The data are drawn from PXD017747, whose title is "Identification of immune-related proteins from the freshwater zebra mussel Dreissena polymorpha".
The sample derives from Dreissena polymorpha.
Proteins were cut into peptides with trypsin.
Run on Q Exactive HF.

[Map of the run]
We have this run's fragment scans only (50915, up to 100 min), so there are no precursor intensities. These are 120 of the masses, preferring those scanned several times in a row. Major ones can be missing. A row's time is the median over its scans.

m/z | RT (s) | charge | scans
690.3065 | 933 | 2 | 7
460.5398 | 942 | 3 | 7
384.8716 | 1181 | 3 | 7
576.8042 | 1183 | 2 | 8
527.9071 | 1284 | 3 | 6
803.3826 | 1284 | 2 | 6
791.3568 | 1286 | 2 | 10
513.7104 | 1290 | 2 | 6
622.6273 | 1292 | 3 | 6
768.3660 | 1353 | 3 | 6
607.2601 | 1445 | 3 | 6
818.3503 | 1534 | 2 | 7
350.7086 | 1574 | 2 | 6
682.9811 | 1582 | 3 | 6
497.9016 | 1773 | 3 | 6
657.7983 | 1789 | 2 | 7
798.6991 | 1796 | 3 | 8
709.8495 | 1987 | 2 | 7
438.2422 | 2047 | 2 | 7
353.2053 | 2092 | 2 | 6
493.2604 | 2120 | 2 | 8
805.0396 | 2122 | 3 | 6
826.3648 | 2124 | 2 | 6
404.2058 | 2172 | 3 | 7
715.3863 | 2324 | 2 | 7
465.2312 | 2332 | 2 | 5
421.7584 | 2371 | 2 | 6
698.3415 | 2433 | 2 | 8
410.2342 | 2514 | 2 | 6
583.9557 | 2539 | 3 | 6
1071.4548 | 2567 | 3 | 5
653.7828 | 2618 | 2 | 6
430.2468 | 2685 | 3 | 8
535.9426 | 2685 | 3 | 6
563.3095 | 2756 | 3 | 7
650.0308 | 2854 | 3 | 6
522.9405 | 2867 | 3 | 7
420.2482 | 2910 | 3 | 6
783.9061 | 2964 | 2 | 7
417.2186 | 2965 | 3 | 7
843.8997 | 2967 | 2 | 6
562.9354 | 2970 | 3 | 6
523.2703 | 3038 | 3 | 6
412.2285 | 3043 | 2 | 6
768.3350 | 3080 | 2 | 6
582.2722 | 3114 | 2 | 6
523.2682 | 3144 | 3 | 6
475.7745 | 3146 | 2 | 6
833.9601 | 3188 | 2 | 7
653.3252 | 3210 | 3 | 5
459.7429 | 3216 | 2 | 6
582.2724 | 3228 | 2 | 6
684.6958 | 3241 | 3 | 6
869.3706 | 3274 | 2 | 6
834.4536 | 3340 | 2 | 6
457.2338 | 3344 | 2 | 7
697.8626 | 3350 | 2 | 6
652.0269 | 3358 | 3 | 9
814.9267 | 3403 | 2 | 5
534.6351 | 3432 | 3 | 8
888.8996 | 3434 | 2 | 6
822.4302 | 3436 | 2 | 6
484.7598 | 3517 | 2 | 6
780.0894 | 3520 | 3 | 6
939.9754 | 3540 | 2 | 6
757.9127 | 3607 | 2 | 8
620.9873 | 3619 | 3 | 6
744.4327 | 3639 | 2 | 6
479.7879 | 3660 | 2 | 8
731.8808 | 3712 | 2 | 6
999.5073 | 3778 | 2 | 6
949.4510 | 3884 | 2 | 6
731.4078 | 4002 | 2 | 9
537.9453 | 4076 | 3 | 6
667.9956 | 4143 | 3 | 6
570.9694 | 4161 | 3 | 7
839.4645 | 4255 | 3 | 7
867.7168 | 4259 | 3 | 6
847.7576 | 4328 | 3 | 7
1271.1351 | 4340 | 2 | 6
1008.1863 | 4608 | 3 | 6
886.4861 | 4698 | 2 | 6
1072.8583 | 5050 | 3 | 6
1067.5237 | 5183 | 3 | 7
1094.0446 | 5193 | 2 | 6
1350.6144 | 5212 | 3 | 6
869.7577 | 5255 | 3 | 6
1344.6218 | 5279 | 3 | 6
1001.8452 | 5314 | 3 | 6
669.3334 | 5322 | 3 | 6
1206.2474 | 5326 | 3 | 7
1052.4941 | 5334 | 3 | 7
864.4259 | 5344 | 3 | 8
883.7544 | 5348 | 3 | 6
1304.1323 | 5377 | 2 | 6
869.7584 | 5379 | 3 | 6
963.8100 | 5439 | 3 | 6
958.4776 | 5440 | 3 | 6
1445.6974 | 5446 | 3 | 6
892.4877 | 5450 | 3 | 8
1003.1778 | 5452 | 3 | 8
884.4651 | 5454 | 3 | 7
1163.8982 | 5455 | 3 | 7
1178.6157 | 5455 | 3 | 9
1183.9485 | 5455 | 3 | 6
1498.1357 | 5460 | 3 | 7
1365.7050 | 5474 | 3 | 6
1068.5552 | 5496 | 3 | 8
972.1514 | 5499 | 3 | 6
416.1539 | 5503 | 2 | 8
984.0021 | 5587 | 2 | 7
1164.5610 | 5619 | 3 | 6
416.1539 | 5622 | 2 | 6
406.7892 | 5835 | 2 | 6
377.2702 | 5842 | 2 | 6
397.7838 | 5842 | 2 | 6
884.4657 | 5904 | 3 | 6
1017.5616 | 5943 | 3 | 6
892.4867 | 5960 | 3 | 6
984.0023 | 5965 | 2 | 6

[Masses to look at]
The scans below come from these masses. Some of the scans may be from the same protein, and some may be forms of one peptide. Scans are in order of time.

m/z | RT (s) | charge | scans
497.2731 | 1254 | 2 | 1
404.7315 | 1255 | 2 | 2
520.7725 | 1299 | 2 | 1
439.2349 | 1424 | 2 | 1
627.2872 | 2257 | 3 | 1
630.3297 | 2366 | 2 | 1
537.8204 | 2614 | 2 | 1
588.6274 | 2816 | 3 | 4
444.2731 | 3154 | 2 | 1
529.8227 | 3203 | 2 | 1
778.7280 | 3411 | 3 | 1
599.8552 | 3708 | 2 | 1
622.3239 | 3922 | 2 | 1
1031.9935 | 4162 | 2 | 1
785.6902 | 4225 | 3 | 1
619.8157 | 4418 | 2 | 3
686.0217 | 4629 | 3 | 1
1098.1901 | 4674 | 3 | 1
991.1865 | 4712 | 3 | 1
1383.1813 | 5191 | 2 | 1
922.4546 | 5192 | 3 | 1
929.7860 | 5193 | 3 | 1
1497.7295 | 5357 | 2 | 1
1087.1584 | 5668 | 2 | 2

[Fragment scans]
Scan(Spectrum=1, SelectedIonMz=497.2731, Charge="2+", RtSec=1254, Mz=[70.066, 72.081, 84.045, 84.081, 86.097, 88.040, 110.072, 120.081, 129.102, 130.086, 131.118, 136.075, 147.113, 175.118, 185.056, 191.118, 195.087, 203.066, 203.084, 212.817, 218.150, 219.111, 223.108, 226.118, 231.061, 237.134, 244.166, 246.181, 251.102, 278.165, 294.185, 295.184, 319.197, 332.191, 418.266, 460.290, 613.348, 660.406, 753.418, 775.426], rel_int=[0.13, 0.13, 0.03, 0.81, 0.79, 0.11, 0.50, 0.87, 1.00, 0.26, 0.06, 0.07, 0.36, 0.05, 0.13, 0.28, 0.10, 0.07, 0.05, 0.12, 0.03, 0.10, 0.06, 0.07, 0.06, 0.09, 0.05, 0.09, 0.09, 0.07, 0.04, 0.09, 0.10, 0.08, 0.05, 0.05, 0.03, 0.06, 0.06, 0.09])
Peak assignments:
147.113	y1 +K
332.191	y3 +AN
460.290	y4 +K
660.406	y6 +SL
775.426	y7 +D
219.111	b2 +FA
129.102	y1-H2O
130.086	y1-NH3
191.118	a2
185.056	int. DS-H2O
203.066	int. DS
84.081	immonium K-NH3
86.097	immonium L/I
88.040	immonium D
120.081	immonium F
ID: FADSLKANK [firm]
Protein: Uncharacterized protein (DPMN_141142, A0A9D4JJM3)

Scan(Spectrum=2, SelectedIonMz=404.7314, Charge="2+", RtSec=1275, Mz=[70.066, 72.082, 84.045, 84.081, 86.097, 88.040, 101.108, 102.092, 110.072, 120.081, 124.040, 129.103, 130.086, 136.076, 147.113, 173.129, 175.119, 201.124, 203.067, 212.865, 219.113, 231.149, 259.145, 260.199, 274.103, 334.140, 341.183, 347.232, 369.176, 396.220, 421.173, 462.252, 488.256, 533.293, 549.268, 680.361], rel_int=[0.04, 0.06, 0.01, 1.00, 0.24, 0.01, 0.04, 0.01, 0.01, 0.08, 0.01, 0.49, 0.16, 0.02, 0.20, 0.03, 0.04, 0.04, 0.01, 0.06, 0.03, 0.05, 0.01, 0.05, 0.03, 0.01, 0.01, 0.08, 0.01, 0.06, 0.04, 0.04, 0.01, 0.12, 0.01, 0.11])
Peak assignments:
147.113	y1 +K
260.199	y2 +L
347.232	y3 +S
462.252	y4 +D
533.293	y5 +A
680.361	y6 +F
549.268	b5
129.103	y1-H2O
130.086	y1-NH3
259.145	b2-NH3
101.108	a1
396.220	precursor-NH3²⁺
274.103	int. ADS
334.140	int. FAD
421.173	int. FADS
84.081	immonium K-NH3
86.097	immonium L/I
88.040	immonium D
120.081	immonium F
ID: KFADSLK [firm]
Protein: Uncharacterized protein (DPMN_141142, A0A9D4JJM3)

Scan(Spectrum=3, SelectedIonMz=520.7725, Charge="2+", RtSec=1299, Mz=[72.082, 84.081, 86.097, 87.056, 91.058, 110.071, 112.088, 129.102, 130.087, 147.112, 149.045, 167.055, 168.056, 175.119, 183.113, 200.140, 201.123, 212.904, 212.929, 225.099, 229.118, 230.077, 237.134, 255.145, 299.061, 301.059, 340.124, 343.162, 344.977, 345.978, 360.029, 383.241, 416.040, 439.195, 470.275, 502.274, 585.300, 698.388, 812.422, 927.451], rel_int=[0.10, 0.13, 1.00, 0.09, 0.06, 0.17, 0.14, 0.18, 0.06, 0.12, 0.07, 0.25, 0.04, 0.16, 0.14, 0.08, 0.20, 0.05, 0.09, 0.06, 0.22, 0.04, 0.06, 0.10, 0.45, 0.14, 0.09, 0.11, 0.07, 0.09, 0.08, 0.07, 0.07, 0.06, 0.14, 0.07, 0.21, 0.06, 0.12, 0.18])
Peak assignments:
147.112	y1 +K
383.241	y3 +HV
470.275	y4 +S
585.300	y5 +D
698.388	y6 +I
812.422	y7 +N
927.451	y8 +N[Deamidated]
229.118	b2 +LN[Deamidated]
343.162	b3 +N
129.102	y1-H2O
130.087	y1-NH3
201.123	a2
225.099	int. SH
230.077	int. N[Deamidated]N
237.134	int. HV
340.124	int. DSH
439.195	int. DSHV
72.082	immonium V
84.081	immonium K-NH3
86.097	immonium L/I
87.056	immonium N
110.071	immonium H
ID: LN[Deamidated]NIDSHVK [firm]
Protein: C1q domain-containing protein (DPMN_184661, A0A9D4I7M0)

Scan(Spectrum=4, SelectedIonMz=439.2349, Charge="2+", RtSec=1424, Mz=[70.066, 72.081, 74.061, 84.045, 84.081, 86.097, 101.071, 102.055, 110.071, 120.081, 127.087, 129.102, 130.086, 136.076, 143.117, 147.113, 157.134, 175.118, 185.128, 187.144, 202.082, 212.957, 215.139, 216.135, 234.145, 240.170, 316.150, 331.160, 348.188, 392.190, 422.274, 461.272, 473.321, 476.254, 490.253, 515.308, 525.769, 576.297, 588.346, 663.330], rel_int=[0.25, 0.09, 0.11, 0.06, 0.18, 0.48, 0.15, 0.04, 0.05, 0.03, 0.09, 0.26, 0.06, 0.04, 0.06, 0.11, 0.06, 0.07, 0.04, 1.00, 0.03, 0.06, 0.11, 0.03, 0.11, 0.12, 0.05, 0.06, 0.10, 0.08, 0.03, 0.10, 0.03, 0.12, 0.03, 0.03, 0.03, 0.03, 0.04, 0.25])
Peak assignments:
147.113	y1 +K
234.145	y2 +S
348.188	y3 +N
461.272	y4 +L
576.297	y5 +D
663.330	y6 +S
215.139	b2 +TL
129.102	y1-H2O
130.086	y1-NH3
216.135	y2-H2O
331.160	y3-NH3
74.061	a1
187.144	a2
202.082	int. NS
316.150	int. LSD
84.081	immonium K-NH3
86.097	immonium L/I
ID: TLSDLNSK [firm]
Protein: C1q domain-containing protein (DPMN_184661, A0A9D4I7M0)

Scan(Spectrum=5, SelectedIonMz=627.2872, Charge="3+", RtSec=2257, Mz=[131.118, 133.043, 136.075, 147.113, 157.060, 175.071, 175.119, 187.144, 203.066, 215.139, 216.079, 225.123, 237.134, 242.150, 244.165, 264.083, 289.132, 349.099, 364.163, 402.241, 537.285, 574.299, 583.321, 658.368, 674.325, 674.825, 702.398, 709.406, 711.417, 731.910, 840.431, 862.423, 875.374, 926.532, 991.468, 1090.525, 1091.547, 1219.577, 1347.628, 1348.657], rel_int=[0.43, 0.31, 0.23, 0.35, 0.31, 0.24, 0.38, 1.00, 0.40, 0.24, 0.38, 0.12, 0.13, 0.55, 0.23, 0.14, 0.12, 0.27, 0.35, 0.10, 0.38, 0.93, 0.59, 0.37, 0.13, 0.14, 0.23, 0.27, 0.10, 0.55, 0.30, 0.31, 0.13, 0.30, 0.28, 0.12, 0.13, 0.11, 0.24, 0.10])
Peak assignments:
147.113	y1 +K
364.163	y3 +GC[Carbamidomethyl]
574.299	y5 +PI
702.398	y6 +K
862.423	y7 +C[Carbamidomethyl]
991.468	y8 +E
1090.525	y9 +V
1219.577	y10 +E
1347.628	y12 +GA
674.325	y12²⁺
242.150	b2 +LQ
289.132	y2-H2O
875.374	y15-NH3²⁺
225.123	b2-NH3
349.099	int. C[Carbamidomethyl]MG
133.043	immonium C(cam)
674.825	y12²⁺ isotope
ID: LQC[Carbamidomethyl]MGAEVEC[Carbamidomethyl]KPIGC[Carbamidomethyl]K [firm]
Protein: EGF-like domain-containing protein (DPMN_153807, A0A9D4J994)

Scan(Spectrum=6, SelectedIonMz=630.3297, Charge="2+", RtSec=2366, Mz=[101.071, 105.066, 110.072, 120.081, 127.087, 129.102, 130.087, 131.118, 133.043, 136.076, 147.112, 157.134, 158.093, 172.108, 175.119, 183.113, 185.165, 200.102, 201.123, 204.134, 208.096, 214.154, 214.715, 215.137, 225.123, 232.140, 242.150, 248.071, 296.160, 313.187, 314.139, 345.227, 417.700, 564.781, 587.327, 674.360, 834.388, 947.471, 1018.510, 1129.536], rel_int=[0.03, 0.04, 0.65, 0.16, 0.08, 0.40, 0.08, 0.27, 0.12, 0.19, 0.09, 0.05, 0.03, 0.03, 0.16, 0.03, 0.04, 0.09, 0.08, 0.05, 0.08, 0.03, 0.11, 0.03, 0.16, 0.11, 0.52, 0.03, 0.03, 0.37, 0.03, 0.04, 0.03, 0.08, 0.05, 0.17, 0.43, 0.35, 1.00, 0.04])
Peak assignments:
175.119	y1 +R
232.140	y2 +G
345.227	y3 +L
587.327	y5 +NQ
674.360	y6 +S
834.388	y7 +C[Carbamidomethyl]
417.700	y7²⁺
947.471	y8 +L
1018.510	y9 +A
242.150	b2 +IQ
313.187	b3 +A
158.093	y1-NH3
1129.536	y10-NH3
564.781	y10-H2O²⁺
225.123	b2-NH3
296.160	b3-NH3
214.154	a2
172.108	int. QA-CO
200.102	int. QA
248.071	int. C[Carbamidomethyl]S
101.071	immonium Q
133.043	immonium C(cam)
ID: IQALC[Carbamidomethyl]SNQLGR [firm]
Protein: FAD-binding PCMH-type domain-containing protein (DPMN_056899, A0A9D4HU16)

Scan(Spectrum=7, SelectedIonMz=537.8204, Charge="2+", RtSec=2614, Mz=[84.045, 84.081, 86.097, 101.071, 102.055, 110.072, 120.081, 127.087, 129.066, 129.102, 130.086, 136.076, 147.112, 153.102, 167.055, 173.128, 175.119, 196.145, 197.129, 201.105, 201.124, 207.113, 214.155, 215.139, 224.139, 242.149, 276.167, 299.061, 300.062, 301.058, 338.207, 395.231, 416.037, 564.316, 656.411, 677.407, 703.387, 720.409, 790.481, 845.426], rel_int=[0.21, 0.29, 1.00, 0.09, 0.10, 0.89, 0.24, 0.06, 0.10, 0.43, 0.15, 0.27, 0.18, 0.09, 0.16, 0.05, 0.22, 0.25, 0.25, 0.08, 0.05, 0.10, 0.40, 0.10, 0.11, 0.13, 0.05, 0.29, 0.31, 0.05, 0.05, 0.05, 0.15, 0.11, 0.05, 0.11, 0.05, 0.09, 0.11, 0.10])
Peak assignments:
147.112	y1 +K
564.316	y4 +VM[Oxidation]K[Carbamyl]
720.409	y6 +GV
242.149	b2 +QI
129.102	y1-H2O
130.086	y1-NH3
656.411	y6-CH4SO
703.387	y6-NH3
224.139	b2-H2O
338.207	b3-NH3
395.231	b4-NH3
101.071	a1
214.155	a2
84.045	immonium Q-NH3
84.081	immonium K-NH3
86.097	immonium L/I
ID: QILGVVM[Oxidation]K[Carbamyl]K [good]
Protein: Uncharacterized protein (DPMN_141142, A0A9D4JJM3)

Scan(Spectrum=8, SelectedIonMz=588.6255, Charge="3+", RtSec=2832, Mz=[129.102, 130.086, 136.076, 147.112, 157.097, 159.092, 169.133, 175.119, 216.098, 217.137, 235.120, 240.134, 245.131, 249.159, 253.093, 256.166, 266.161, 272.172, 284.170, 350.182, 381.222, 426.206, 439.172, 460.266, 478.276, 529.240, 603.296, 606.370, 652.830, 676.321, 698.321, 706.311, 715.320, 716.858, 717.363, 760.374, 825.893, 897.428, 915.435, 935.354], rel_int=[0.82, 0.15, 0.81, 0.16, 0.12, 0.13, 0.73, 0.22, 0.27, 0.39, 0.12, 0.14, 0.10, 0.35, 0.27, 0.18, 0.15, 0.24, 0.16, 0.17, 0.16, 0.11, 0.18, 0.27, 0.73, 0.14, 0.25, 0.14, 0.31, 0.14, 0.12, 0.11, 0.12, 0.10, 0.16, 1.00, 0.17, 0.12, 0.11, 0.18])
Peak assignments: none made
ID: none found
Part of the spectrum fits: YLDHWLSLEKPPHK/3 at m/z 588.31, with y1 147.112, y2 284.170, y3 381.222, y4 478.276, b4 529.240, y5 606.370, b5 715.320, b7 915.435

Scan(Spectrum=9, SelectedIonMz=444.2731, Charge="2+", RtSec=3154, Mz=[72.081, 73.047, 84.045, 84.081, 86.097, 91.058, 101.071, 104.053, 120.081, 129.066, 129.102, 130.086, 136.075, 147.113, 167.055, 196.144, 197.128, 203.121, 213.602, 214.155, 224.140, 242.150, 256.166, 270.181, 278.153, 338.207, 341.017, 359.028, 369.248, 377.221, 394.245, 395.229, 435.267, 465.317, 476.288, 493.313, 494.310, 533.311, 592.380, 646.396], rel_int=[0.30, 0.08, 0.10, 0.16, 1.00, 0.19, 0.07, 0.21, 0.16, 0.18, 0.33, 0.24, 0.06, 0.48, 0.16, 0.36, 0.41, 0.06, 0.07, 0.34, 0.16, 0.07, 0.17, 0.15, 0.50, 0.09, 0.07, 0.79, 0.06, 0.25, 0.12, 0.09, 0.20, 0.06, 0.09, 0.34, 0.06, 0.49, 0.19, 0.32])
Against scan 7, this peptide measures about 187.09 Da lighter. Recurring here: scan 7's b2 and y1. Moved by the same mass: scan 7's y4 to 377.221 (y3 here), y6 to 533.311 (y5 here).
Peak assignments:
147.113	y1 +K
278.153	y2 +M
377.221	y3 +V
476.288	y4 +V
533.311	y5 +G
646.396	y6 +L
242.150	b2 +QI
129.102	y1-H2O
130.086	y1-NH3
224.140	b2-H2O
338.207	b3-NH3
394.245	b4-H2O
395.229	b4-NH3
493.313	b5-H2O
592.380	b6-H2O
101.071	a1
214.155	a2
435.267	precursor-H2O²⁺
256.166	int. GVV
270.181	int. LGV
369.248	int. LGVV
72.081	immonium V
84.045	immonium Q-NH3
84.081	immonium K-NH3
86.097	immonium L/I
104.053	immonium M
ID: QILGVVMK [firm]
Protein: Uncharacterized protein (DPMN_141142, A0A9D4JJM3)

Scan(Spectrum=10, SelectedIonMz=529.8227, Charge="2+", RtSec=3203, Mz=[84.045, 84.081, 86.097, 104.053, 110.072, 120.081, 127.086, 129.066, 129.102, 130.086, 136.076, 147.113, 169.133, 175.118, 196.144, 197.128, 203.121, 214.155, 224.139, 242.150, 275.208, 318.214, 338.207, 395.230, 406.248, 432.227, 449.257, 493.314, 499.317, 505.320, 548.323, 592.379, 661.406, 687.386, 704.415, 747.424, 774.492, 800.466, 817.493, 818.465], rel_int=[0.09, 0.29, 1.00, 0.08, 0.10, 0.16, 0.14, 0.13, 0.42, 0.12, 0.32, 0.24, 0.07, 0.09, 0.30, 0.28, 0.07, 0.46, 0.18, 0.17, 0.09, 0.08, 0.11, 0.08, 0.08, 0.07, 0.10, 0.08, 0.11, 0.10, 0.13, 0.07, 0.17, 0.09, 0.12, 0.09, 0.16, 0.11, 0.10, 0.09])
Relative to scan 7, the neutral mass is about 16.00 Da lighter. The peaks in common include that scan's b2 and y1. Shifted by that mass: scan 7's y4 to 548.323, y6 to 704.415.
Peak assignments:
147.113	y1 +K
318.214	y2 +K[Carbamyl]
449.257	y3 +M
548.323	y4 +V
704.415	y6 +GV
817.493	y7 +L
242.150	b2 +QI
129.102	y1-H2O
130.086	y1-NH3
432.227	y3-NH3
687.386	y6-NH3
800.466	y7-NH3
224.139	b2-H2O
338.207	b3-NH3
395.230	b4-NH3
493.314	b5-H2O
592.379	b6-H2O
214.155	a2
84.045	immonium Q-NH3
84.081	immonium K-NH3
86.097	immonium L/I
104.053	immonium M
ID: QILGVVMK[Carbamyl]K [good]
Protein: Uncharacterized protein (DPMN_141142, A0A9D4JJM3)

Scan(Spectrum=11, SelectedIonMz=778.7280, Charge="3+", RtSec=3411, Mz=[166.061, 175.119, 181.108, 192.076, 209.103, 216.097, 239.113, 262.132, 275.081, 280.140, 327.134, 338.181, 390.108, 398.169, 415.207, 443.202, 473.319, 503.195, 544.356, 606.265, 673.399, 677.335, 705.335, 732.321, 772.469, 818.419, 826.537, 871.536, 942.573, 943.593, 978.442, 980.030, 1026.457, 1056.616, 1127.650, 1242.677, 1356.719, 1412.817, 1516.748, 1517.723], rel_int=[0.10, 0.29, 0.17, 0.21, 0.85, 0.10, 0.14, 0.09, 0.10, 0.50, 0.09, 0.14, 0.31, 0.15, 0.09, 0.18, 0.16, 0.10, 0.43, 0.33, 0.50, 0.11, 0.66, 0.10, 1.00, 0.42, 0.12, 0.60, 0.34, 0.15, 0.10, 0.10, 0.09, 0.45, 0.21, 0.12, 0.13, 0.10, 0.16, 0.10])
Peak assignments:
175.119	y1 +R
473.319	y4 +GIK
544.356	y5 +A
673.399	y6 +E
772.469	y7 +V
871.536	y8 +V
942.573	y9 +A
1056.616	y10 +N
1127.650	y11 +A
1242.677	y12 +D
1356.719	y13 +N
1516.748	y14 +C[Carbamidomethyl]
209.103	b2 +AH
280.140	b3 +A
443.202	b4 +Y
606.265	b5 +Y
705.335	b6 +V
818.419	b7 +I
978.442	b8 +C[Carbamidomethyl]
732.321	b13²⁺
262.132	b3-H2O
181.108	a2
415.207	a4
677.335	a6
275.081	int. C[Carbamidomethyl]N
327.134	int. YY
390.108	int. C[Carbamidomethyl]ND
398.169	int. AYY
503.195	int. IC[Carbamidomethyl]ND
ID: AHAYYVIC[Carbamidomethyl]NDANAVVEAGIKR [firm]
Protein: Uncharacterized protein (DPMN_141142, A0A9D4JJM3)

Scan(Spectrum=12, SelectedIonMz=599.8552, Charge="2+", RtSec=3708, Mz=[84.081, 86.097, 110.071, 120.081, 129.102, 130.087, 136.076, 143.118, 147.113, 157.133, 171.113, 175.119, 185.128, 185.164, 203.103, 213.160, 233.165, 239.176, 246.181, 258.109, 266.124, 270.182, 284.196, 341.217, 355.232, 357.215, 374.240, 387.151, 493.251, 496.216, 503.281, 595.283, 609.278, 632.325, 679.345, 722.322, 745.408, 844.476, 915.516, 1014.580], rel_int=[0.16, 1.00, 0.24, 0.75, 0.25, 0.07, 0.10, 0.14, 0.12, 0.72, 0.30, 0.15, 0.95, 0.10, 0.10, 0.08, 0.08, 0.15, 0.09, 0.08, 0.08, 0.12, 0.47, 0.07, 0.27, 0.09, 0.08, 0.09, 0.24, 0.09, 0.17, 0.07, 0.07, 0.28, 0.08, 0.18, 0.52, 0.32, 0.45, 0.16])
Peak assignments:
147.113	y1 +K
246.181	y2 +V
374.240	y3 +Q
503.281	y4 +E
632.325	y5 +E
745.408	y6 +I
844.476	y7 +V
915.516	y8 +A
1014.580	y9 +V
185.128	b2 +AL
284.196	b3 +V
355.232	b4 +A
129.102	y1-H2O
130.087	y1-NH3
357.215	y3-NH3
157.133	a2
143.118	int. VA-CO
171.113	int. VA
185.164	int. LV-CO
213.160	int. LV
258.109	int. EQ
270.182	int. VAV
387.151	int. EEQ
84.081	immonium K-NH3
86.097	immonium L/I
ID: ALVAVIEEQVK [fair]

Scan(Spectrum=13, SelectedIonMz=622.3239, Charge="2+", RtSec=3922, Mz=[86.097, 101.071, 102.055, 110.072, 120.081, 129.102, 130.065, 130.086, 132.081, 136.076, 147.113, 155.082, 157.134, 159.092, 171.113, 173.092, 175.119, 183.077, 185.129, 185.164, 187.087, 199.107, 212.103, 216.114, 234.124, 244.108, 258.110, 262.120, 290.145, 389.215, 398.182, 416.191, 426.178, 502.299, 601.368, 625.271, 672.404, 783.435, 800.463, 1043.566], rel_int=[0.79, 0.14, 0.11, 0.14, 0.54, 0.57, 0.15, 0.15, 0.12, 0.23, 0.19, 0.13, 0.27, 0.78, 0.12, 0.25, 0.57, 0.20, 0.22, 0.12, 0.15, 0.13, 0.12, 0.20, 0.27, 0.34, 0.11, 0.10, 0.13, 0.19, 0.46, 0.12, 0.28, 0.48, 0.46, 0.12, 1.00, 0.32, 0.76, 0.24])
Peak assignments:
175.119	y1 +R
290.145	y2 +D
389.215	y3 +V
502.299	y4 +L
601.368	y5 +V
672.404	y6 +A
800.463	y7 +Q
1043.566	y9 +GW
258.110	b3 +EAG
783.435	y7-NH3
183.077	b2-H2O
426.178	b4-H2O
625.271	b6-H2O
102.055	a1
173.092	a2
171.113	int. AV
216.114	int. GW-CO
244.108	int. GW
86.097	immonium L/I
101.071	immonium Q
159.092	immonium W
ID: EAGWQAVLVDR [firm]
Protein: Enolase-phosphatase E1 (DPMN_088339, A0A9D4QWB2)

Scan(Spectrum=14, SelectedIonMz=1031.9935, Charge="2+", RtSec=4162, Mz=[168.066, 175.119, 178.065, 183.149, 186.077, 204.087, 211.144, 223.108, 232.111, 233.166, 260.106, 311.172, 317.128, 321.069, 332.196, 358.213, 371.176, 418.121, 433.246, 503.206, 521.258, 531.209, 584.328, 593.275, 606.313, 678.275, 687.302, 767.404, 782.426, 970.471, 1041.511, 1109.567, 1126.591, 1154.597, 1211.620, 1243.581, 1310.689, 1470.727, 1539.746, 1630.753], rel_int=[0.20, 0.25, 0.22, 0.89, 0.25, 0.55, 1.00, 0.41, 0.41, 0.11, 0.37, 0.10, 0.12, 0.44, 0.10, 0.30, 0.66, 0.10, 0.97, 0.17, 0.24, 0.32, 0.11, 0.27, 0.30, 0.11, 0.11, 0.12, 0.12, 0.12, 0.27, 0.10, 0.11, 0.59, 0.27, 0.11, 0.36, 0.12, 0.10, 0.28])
Peak assignments:
223.108	y2 +FG
433.246	y4 +PL
593.275	y5 +C[Carbamidomethyl]
260.106	b2 +C[Carbamidomethyl]V
584.328	b5 +KPV
970.471	b9
1041.511	b10 +A
521.258	b10²⁺
1154.597	b11 +L
1211.620	b12 +G
606.313	b12²⁺
1310.689	b13 +V
1470.727	b14 +C[Carbamidomethyl]
1630.753	b15 +C[Carbamidomethyl]
371.176	b3-NH3
232.111	a2
183.149	int. PL-CO
211.144	int. PL
311.172	int. PVN
317.128	int. GVC[Carbamidomethyl]
321.069	int. C[Carbamidomethyl]C[Carbamidomethyl]
358.213	int. PLF
418.121	int. C[Carbamidomethyl]C[Carbamidomethyl]P
531.209	int. C[Carbamidomethyl]C[Carbamidomethyl]PL
ID: C[Carbamidomethyl]VKPVNNSAALGVC[Carbamidomethyl]C[Carbamidomethyl]PLFG [firm]
Protein: Uncharacterized protein (DPMN_108061, A0A9D4K816)

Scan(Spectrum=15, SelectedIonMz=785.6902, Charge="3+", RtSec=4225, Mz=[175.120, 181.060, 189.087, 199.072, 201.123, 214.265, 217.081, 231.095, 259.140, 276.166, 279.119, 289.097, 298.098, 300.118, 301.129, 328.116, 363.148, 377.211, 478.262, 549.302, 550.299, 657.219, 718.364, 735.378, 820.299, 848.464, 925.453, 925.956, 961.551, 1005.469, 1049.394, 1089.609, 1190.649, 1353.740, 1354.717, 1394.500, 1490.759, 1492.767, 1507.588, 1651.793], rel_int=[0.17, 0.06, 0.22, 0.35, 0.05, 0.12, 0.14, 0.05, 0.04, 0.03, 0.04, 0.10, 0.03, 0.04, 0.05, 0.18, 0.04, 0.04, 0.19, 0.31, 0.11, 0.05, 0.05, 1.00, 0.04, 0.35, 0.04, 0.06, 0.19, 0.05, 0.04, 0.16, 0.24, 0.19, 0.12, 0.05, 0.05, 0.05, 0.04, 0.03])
Peak assignments:
175.120	y1 +R
276.166	y2 +T
377.211	y3 +T
478.262	y4 +T
549.302	y5 +A
735.378	y6 +W
848.464	y7 +I
961.551	y8 +L
1089.609	y9 +Q
1190.649	y10 +T
1490.759	y12 +HY
925.453	y16²⁺
1005.469	y17²⁺ +C[Carbamidomethyl]
217.081	b2 +DT
1394.500	b12
1507.588	b13 +L
259.140	y2-NH3
718.364	y6-NH3
199.072	b2-H2O
328.116	b3-H2O
189.087	a2
231.095	int. TE
289.097	int. C[Carbamidomethyl]GA
298.098	int. C[Carbamidomethyl]H
301.129	int. HY
925.956	y16²⁺ isotope
ID: DTEC[Carbamidomethyl]GAAC[Carbamidomethyl]HYTQLIWATTTR [firm]
Protein: SCP domain-containing protein (DPMN_187403, A0A9D4DN97)

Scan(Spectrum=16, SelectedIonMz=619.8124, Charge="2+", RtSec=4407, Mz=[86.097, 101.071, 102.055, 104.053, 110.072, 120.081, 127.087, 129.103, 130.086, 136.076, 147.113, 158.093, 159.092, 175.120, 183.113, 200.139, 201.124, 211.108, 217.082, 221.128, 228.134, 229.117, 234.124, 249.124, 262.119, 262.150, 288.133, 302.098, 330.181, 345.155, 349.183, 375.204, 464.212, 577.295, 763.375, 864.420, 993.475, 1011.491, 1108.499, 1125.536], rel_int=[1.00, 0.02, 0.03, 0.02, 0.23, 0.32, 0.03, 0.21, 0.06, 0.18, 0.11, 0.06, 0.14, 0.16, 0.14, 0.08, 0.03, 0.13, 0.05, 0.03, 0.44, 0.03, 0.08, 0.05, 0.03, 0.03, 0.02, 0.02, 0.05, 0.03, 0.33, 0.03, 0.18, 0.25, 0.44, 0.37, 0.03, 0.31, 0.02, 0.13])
Peak assignments:
175.120	y1 +R
262.150	y2 +S
349.183	y3 +S
464.212	y4 +D
577.295	y5 +L
763.375	y6 +W
864.420	y7 +T
1011.491	y8 +F
1125.536	y9 +N
228.134	b2 +IN
375.204	b3 +F
158.093	y1-NH3
993.475	y8-H2O
1108.499	y9-NH3
211.108	b2-NH3
200.139	a2
201.124	int. LD-CO
221.128	int. FT-CO
229.117	int. LD
234.124	int. NF-CO
249.124	int. FT
262.119	int. NF
288.133	int. TW
86.097	immonium L/I
120.081	immonium F
159.092	immonium W
ID: INFTWLDSSR [firm]
Protein: Kindlin-2 N-terminal domain-containing protein (DPMN_096116, A0A9D4LAJ9)

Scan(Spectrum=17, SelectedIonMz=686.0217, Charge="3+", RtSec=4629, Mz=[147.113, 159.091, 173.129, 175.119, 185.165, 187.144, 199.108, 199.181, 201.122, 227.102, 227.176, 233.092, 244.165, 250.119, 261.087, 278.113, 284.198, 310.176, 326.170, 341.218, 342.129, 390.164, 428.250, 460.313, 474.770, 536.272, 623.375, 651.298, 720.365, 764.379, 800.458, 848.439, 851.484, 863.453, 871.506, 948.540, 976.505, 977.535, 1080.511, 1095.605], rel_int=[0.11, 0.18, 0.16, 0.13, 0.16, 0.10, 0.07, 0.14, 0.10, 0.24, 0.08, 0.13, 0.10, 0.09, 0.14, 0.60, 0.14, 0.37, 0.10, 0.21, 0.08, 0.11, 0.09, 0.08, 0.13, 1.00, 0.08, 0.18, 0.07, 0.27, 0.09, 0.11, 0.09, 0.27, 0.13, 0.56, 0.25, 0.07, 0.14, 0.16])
Peak assignments:
147.113	y1 +K
310.176	y2 +Y
536.272	y4 +PE
651.298	y5 +D
764.379	y6 +I
863.453	y7 +V
720.365	b5
1080.511	b9
284.198	int. ALV
326.170	int. IDP
342.129	int. DPE
390.164	int. PEY
159.091	immonium W
ID: WKYELMGTALVIDPEYK [firm]
Protein: Uncharacterized protein (DPMN_141142, A0A9D4JJM3)
Likely interfering peptide: YNFPEVYLLSK/2 at m/z 686.86, with b2 278.113, y4 460.313, y5 623.375, y7 851.484, y8 948.540, y9 1095.605

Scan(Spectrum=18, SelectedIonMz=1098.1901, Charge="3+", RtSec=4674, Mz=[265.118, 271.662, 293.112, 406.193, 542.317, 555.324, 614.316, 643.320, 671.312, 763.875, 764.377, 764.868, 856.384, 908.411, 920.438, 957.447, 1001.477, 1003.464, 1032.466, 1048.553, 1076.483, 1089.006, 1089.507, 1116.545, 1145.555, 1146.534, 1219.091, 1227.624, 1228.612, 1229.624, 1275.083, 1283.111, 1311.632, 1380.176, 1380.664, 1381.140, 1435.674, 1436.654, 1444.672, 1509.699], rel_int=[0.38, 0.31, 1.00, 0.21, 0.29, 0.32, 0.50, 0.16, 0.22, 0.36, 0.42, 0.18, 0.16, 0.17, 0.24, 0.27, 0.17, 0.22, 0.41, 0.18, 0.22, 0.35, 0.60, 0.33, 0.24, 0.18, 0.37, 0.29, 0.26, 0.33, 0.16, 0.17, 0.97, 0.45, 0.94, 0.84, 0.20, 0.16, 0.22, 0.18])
Peak assignments:
542.317	y4
271.662	y4²⁺
1227.624	y9
614.316	y9²⁺
763.875	y12²⁺ +PSD
908.411	y14²⁺ +C[Carbamidomethyl]E
1032.466	y16²⁺ +FT
1089.006	y17²⁺ +I
1145.555	y18²⁺ +L
1219.091	y19²⁺ +F
1283.111	y20²⁺ +Q
1311.632	y21²⁺ +G
1380.176	y22²⁺ +H
293.112	b2 +YE
406.193	b3 +I
671.312	b5 +QH
856.384	b7 +GQ
1003.464	b8 +F
1116.545	b9 +L
1229.624	b10 +I
1509.699	y12-NH3
1435.674	y23-NH3²⁺
265.118	a2
643.320	a5
764.377	y12²⁺ isotope
1089.507	y17²⁺ isotope
ID: YEIQHGQFLIFTC[Carbamidomethyl]EPSDVFYFEPNRR [firm]
Protein: EGF-like domain-containing protein (DPMN_153807, A0A9D4J994)

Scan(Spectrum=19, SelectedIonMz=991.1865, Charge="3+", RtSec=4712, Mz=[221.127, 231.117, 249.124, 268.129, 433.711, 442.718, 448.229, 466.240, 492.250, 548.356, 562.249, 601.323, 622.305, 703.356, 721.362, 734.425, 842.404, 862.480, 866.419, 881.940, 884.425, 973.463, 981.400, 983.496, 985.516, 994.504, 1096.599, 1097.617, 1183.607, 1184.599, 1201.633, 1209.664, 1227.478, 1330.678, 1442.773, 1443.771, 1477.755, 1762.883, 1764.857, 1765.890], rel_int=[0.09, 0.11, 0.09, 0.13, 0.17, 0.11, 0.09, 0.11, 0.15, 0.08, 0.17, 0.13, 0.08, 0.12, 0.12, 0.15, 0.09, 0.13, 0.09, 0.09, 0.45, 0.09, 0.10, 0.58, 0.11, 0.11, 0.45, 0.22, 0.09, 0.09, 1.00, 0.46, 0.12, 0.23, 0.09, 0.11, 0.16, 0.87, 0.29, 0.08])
Peak assignments:
548.356	y4
734.425	y6 +GE
862.480	y7 +Q
1201.633	y10 +PNQ
601.323	y10²⁺
1330.678	y11 +E
1477.755	y12 +F
1762.883	y15 +PST
881.940	y15²⁺
466.240	b4
721.362	b7 +PGT
884.425	b8 +Y
442.718	b8²⁺
983.496	b9 +V
492.250	b9²⁺
1096.599	b10 +I
1209.664	b11 +I
1183.607	y10-H2O
1184.599	y10-NH3
448.229	b4-H2O
703.356	b7-H2O
866.419	b8-H2O
433.711	b8-H2O²⁺
985.516	precursor-NH3³⁺
221.127	int. TF-CO
249.124	int. TF
562.249	int. PSTFE
ID: HQLSPGTYVIIPSTFEPNQQGEFLLR [good]
Protein: Peptidase C2 calpain domain-containing protein (DPMN_099115, A0A9D4LEA9)

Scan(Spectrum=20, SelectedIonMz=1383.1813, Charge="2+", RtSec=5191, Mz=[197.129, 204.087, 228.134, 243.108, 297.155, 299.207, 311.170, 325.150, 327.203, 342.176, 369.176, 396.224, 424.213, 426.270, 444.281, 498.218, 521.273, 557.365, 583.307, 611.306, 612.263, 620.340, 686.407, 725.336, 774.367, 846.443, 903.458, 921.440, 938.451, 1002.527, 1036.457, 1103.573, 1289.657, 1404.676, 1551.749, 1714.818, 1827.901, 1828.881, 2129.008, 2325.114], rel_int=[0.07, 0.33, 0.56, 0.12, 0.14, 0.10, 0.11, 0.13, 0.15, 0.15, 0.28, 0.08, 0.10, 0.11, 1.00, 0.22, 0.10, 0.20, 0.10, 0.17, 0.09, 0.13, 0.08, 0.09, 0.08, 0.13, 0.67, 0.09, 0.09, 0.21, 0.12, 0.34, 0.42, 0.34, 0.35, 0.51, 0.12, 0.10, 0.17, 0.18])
Peak assignments:
444.281	y4
557.365	y5 +L
686.407	y6 +E
846.443	y7 +C[Carbamidomethyl]
903.458	y8 +G
1002.527	y9 +V
1103.573	y10 +T
1289.657	y11 +W
1404.676	y12 +D
1551.749	y13 +F
1714.818	y14 +Y
1827.901	y15 +I
2129.008	y18 +GDE
2325.114	y20 +PV
228.134	b3 +GAV
327.203	b4 +V
938.451	b10
426.270	y4-H2O
424.213	b5-NH3
521.273	b6-NH3
620.340	b7-NH3
921.440	b10-NH3
299.207	a4
197.129	int. PV
311.170	int. VNP
369.176	int. PVGD
498.218	int. PVGDE
611.306	int. PVGDEI
ID: GAVVNPVGDEIYFDWTVGC[Carbamidomethyl]ELPSLK [firm]
Protein: Uncharacterized protein (DPMN_141142, A0A9D4JJM3)

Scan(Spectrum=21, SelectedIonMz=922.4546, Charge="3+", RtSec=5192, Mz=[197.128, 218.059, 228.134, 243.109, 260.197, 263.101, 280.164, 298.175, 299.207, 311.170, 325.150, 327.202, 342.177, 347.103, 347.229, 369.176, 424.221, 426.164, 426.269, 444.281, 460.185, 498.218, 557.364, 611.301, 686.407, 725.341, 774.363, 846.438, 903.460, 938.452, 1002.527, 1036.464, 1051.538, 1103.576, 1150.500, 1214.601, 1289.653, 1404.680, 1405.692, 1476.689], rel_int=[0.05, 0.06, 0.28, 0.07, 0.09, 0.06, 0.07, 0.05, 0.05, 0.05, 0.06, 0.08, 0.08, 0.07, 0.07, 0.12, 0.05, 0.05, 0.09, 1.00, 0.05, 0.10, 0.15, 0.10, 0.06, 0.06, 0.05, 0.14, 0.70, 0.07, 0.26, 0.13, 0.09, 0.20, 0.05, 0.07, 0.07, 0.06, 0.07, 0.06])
The same neutral mass as scan 20, at another charge and at about the same time. Recurring here: that scan's y5, y6, y7, y8, y9, y10, y11 and y12.
Peak assignments:
260.197	y2 +LK
347.229	y3 +S
444.281	y4 +P
557.364	y5 +L
686.407	y6 +E
846.438	y7 +C[Carbamidomethyl]
903.460	y8 +G
1002.527	y9 +V
1103.576	y10 +T
1289.653	y11 +W
1404.680	y12 +D
228.134	b3 +GAV
327.202	b4 +V
938.452	b10
1051.538	b11 +I
1214.601	b12 +Y
1476.689	b14 +FD
426.269	y4-H2O
424.221	b5-NH3
299.207	a4
197.128	int. PV
218.059	int. GC[Carbamidomethyl]
263.101	int. FD
280.164	int. LPS-H2O
298.175	int. LPS
311.170	int. VNP
347.103	int. GC[Carbamidomethyl]E
369.176	int. PVGD
426.164	int. YFD
460.185	int. GC[Carbamidomethyl]EL
498.218	int. PVGDE
611.301	int. PVGDEI
1405.692	y12 isotope
ID: GAVVNPVGDEIYFDWTVGC[Carbamidomethyl]ELPSLK [firm]
Protein: Uncharacterized protein (DPMN_141142, A0A9D4JJM3)

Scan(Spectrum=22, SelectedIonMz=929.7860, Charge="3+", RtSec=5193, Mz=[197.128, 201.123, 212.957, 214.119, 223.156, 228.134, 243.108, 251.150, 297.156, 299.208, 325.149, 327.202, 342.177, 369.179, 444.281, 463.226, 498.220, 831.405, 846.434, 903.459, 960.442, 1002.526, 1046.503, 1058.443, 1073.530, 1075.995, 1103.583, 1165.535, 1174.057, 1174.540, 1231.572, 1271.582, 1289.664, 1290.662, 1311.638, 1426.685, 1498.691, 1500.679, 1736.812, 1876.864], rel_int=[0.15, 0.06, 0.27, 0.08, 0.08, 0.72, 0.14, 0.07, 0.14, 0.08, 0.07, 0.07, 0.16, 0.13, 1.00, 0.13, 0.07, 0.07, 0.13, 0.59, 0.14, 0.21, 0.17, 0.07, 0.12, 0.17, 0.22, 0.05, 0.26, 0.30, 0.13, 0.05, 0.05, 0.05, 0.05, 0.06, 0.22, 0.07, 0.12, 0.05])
Compared with scan 20, this peptide measures about 21.99 Da heavier. Shared peaks include scan 20's b3, b4, y4, y7, y8, y9, y10 and y11. Shifted by that mass: scan 20's b10 to 960.442.
Peak assignments:
444.281	y4
846.434	y7 +C[Carbamidomethyl]EL
903.459	y8 +G
1002.526	y9 +V
1103.583	y10 +T
1289.664	y11 +W
1075.995	y18²⁺
1174.057	y20²⁺ +PV
228.134	b3 +GAV
327.202	b4 +V
831.405	b9
960.442	b10 +E
1073.530	b11 +I
1498.691	b14 +YFD
1165.535	y20-NH3²⁺
1271.582	y22-H2O²⁺
299.208	a4
197.128	int. PV
201.123	int. TV
214.119	int. VN
1290.662	y11 isotope
ID: GAVVNPVGDEIYFDWTVGC[Carbamidomethyl]ELPSLK, carrying a sodium ion in place of a proton (+21.982 Da) at an undetermined site [good]
Protein: Uncharacterized protein (DPMN_141142, A0A9D4JJM3)

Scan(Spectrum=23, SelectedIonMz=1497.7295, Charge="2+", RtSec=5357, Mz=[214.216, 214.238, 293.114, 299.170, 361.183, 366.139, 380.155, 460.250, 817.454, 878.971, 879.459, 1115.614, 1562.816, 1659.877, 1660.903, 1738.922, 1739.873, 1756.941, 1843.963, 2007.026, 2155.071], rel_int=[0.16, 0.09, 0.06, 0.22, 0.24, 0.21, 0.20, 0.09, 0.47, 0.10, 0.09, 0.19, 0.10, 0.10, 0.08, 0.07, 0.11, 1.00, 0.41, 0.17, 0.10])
Peak assignments:
361.183	y3 +GER
460.250	y4 +V
817.454	y7 +PFI
1115.614	y10 +GQL
1562.816	y14
1659.877	y15 +P
1756.941	y16 +P
878.971	y16²⁺
1843.963	y17 +S
2007.026	y18 +Y
299.170	b3 +NAL
1738.922	y16-H2O
ID: NALYFAC[Carbamidomethyl]FYSPPGNYIGQLPFIVGER at M+1 [fair]; N[Deamidated]ALYFAC[Carbamidomethyl]FYSPPGNYIGQLPFIVGER [speculative]
Deamidation and a 13C precursor both add about 1 Da.
Protein: SCP domain-containing protein (DPMN_187403, A0A9D4DN97)

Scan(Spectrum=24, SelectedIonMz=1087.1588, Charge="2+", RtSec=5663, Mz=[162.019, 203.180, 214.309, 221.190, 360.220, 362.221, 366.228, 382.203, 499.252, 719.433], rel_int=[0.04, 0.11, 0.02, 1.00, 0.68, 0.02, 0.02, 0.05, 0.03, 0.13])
Peak assignments: none made
ID: no peptide assigned

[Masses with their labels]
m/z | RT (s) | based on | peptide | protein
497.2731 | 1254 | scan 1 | FADSLKANK | Uncharacterized protein (A0A9D4JJM3)
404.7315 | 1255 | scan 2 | KFADSLK | Uncharacterized protein (A0A9D4JJM3)
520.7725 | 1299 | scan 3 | LN[Deamidated]NIDSHVK | C1q domain-containing protein (A0A9D4I7M0)
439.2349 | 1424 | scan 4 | TLSDLNSK | C1q domain-containing protein (A0A9D4I7M0)
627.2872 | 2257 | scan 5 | LQC[Carbamidomethyl]MGAEVEC[Carbamidomethyl]KPIGC[Carbamidomethyl]K | EGF-like domain-containing protein (A0A9D4J994)
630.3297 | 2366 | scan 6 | IQALC[Carbamidomethyl]SNQLGR | FAD-binding PCMH-type domain-containing protein (A0A9D4HU16)
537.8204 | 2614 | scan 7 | QILGVVM[Oxidation]K[Carbamyl]K | Uncharacterized protein (A0A9D4JJM3)
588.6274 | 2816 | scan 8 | unknown | -
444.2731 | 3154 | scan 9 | QILGVVMK | Uncharacterized protein (A0A9D4JJM3)
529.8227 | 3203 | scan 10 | QILGVVMK[Carbamyl]K | Uncharacterized protein (A0A9D4JJM3)
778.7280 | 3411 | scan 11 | AHAYYVIC[Carbamidomethyl]NDANAVVEAGIKR | Uncharacterized protein (A0A9D4JJM3)
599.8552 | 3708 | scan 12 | ALVAVIEEQVK (uncertain) | -
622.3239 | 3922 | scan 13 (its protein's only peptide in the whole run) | EAGWQAVLVDR | Enolase-phosphatase E1 (A0A9D4QWB2) (rests on one peptide)
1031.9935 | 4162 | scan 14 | C[Carbamidomethyl]VKPVNNSAALGVC[Carbamidomethyl]C[Carbamidomethyl]PLFG | Uncharacterized protein (A0A9D4K816)
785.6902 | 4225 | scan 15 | DTEC[Carbamidomethyl]GAAC[Carbamidomethyl]HYTQLIWATTTR | SCP domain-containing protein (A0A9D4DN97)
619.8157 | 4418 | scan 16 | INFTWLDSSR | Kindlin-2 N-terminal domain-containing protein (A0A9D4LAJ9)
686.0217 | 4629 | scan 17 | WKYELMGTALVIDPEYK | Uncharacterized protein (A0A9D4JJM3)
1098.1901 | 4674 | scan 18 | YEIQHGQFLIFTC[Carbamidomethyl]EPSDVFYFEPNRR | EGF-like domain-containing protein (A0A9D4J994)
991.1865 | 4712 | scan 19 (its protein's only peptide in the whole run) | HQLSPGTYVIIPSTFEPNQQGEFLLR | Peptidase C2 calpain domain-containing protein (A0A9D4LEA9) (rests on one peptide)
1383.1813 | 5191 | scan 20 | GAVVNPVGDEIYFDWTVGC[Carbamidomethyl]ELPSLK | Uncharacterized protein (A0A9D4JJM3)
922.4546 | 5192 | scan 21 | GAVVNPVGDEIYFDWTVGC[Carbamidomethyl]ELPSLK | Uncharacterized protein (A0A9D4JJM3)
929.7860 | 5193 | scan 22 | GAVVNPVGDEIYFDWTVGC[Carbamidomethyl]ELPSLK and a sodium ion in place of a proton (+21.982 Da), position not fixed by the fragments | Uncharacterized protein (A0A9D4JJM3)
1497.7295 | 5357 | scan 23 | NALYFAC[Carbamidomethyl]FYSPPGNYIGQLPFIVGER at M+1 (uncertain) | SCP domain-containing protein (A0A9D4DN97)
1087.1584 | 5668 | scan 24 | unknown | -

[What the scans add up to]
- Scans 1, 2, 7, 9, 10, 11, 17, 20, 21 and 22: 7 peptides of Uncharacterized protein (DPMN_141142, A0A9D4JJM3). These scans cover residues 50-74 and 76-131 of its 135 residues.
- Scans 3 and 4: 2 peptides of C1q domain-containing protein (DPMN_184661, A0A9D4I7M0). These scans cover residues 43-51 and 196-203 of its 364 residues.
- Scans 5 and 18: 2 peptides of EGF-like domain-containing protein (DPMN_153807, A0A9D4J994). These scans cover residues 265-280 and 306-331 of its 525 residues.
- Scans 15 and 23: 2 peptides of SCP domain-containing protein (DPMN_187403, A0A9D4DN97). These scans cover residues 116-135 and 153-178 of its 200 residues.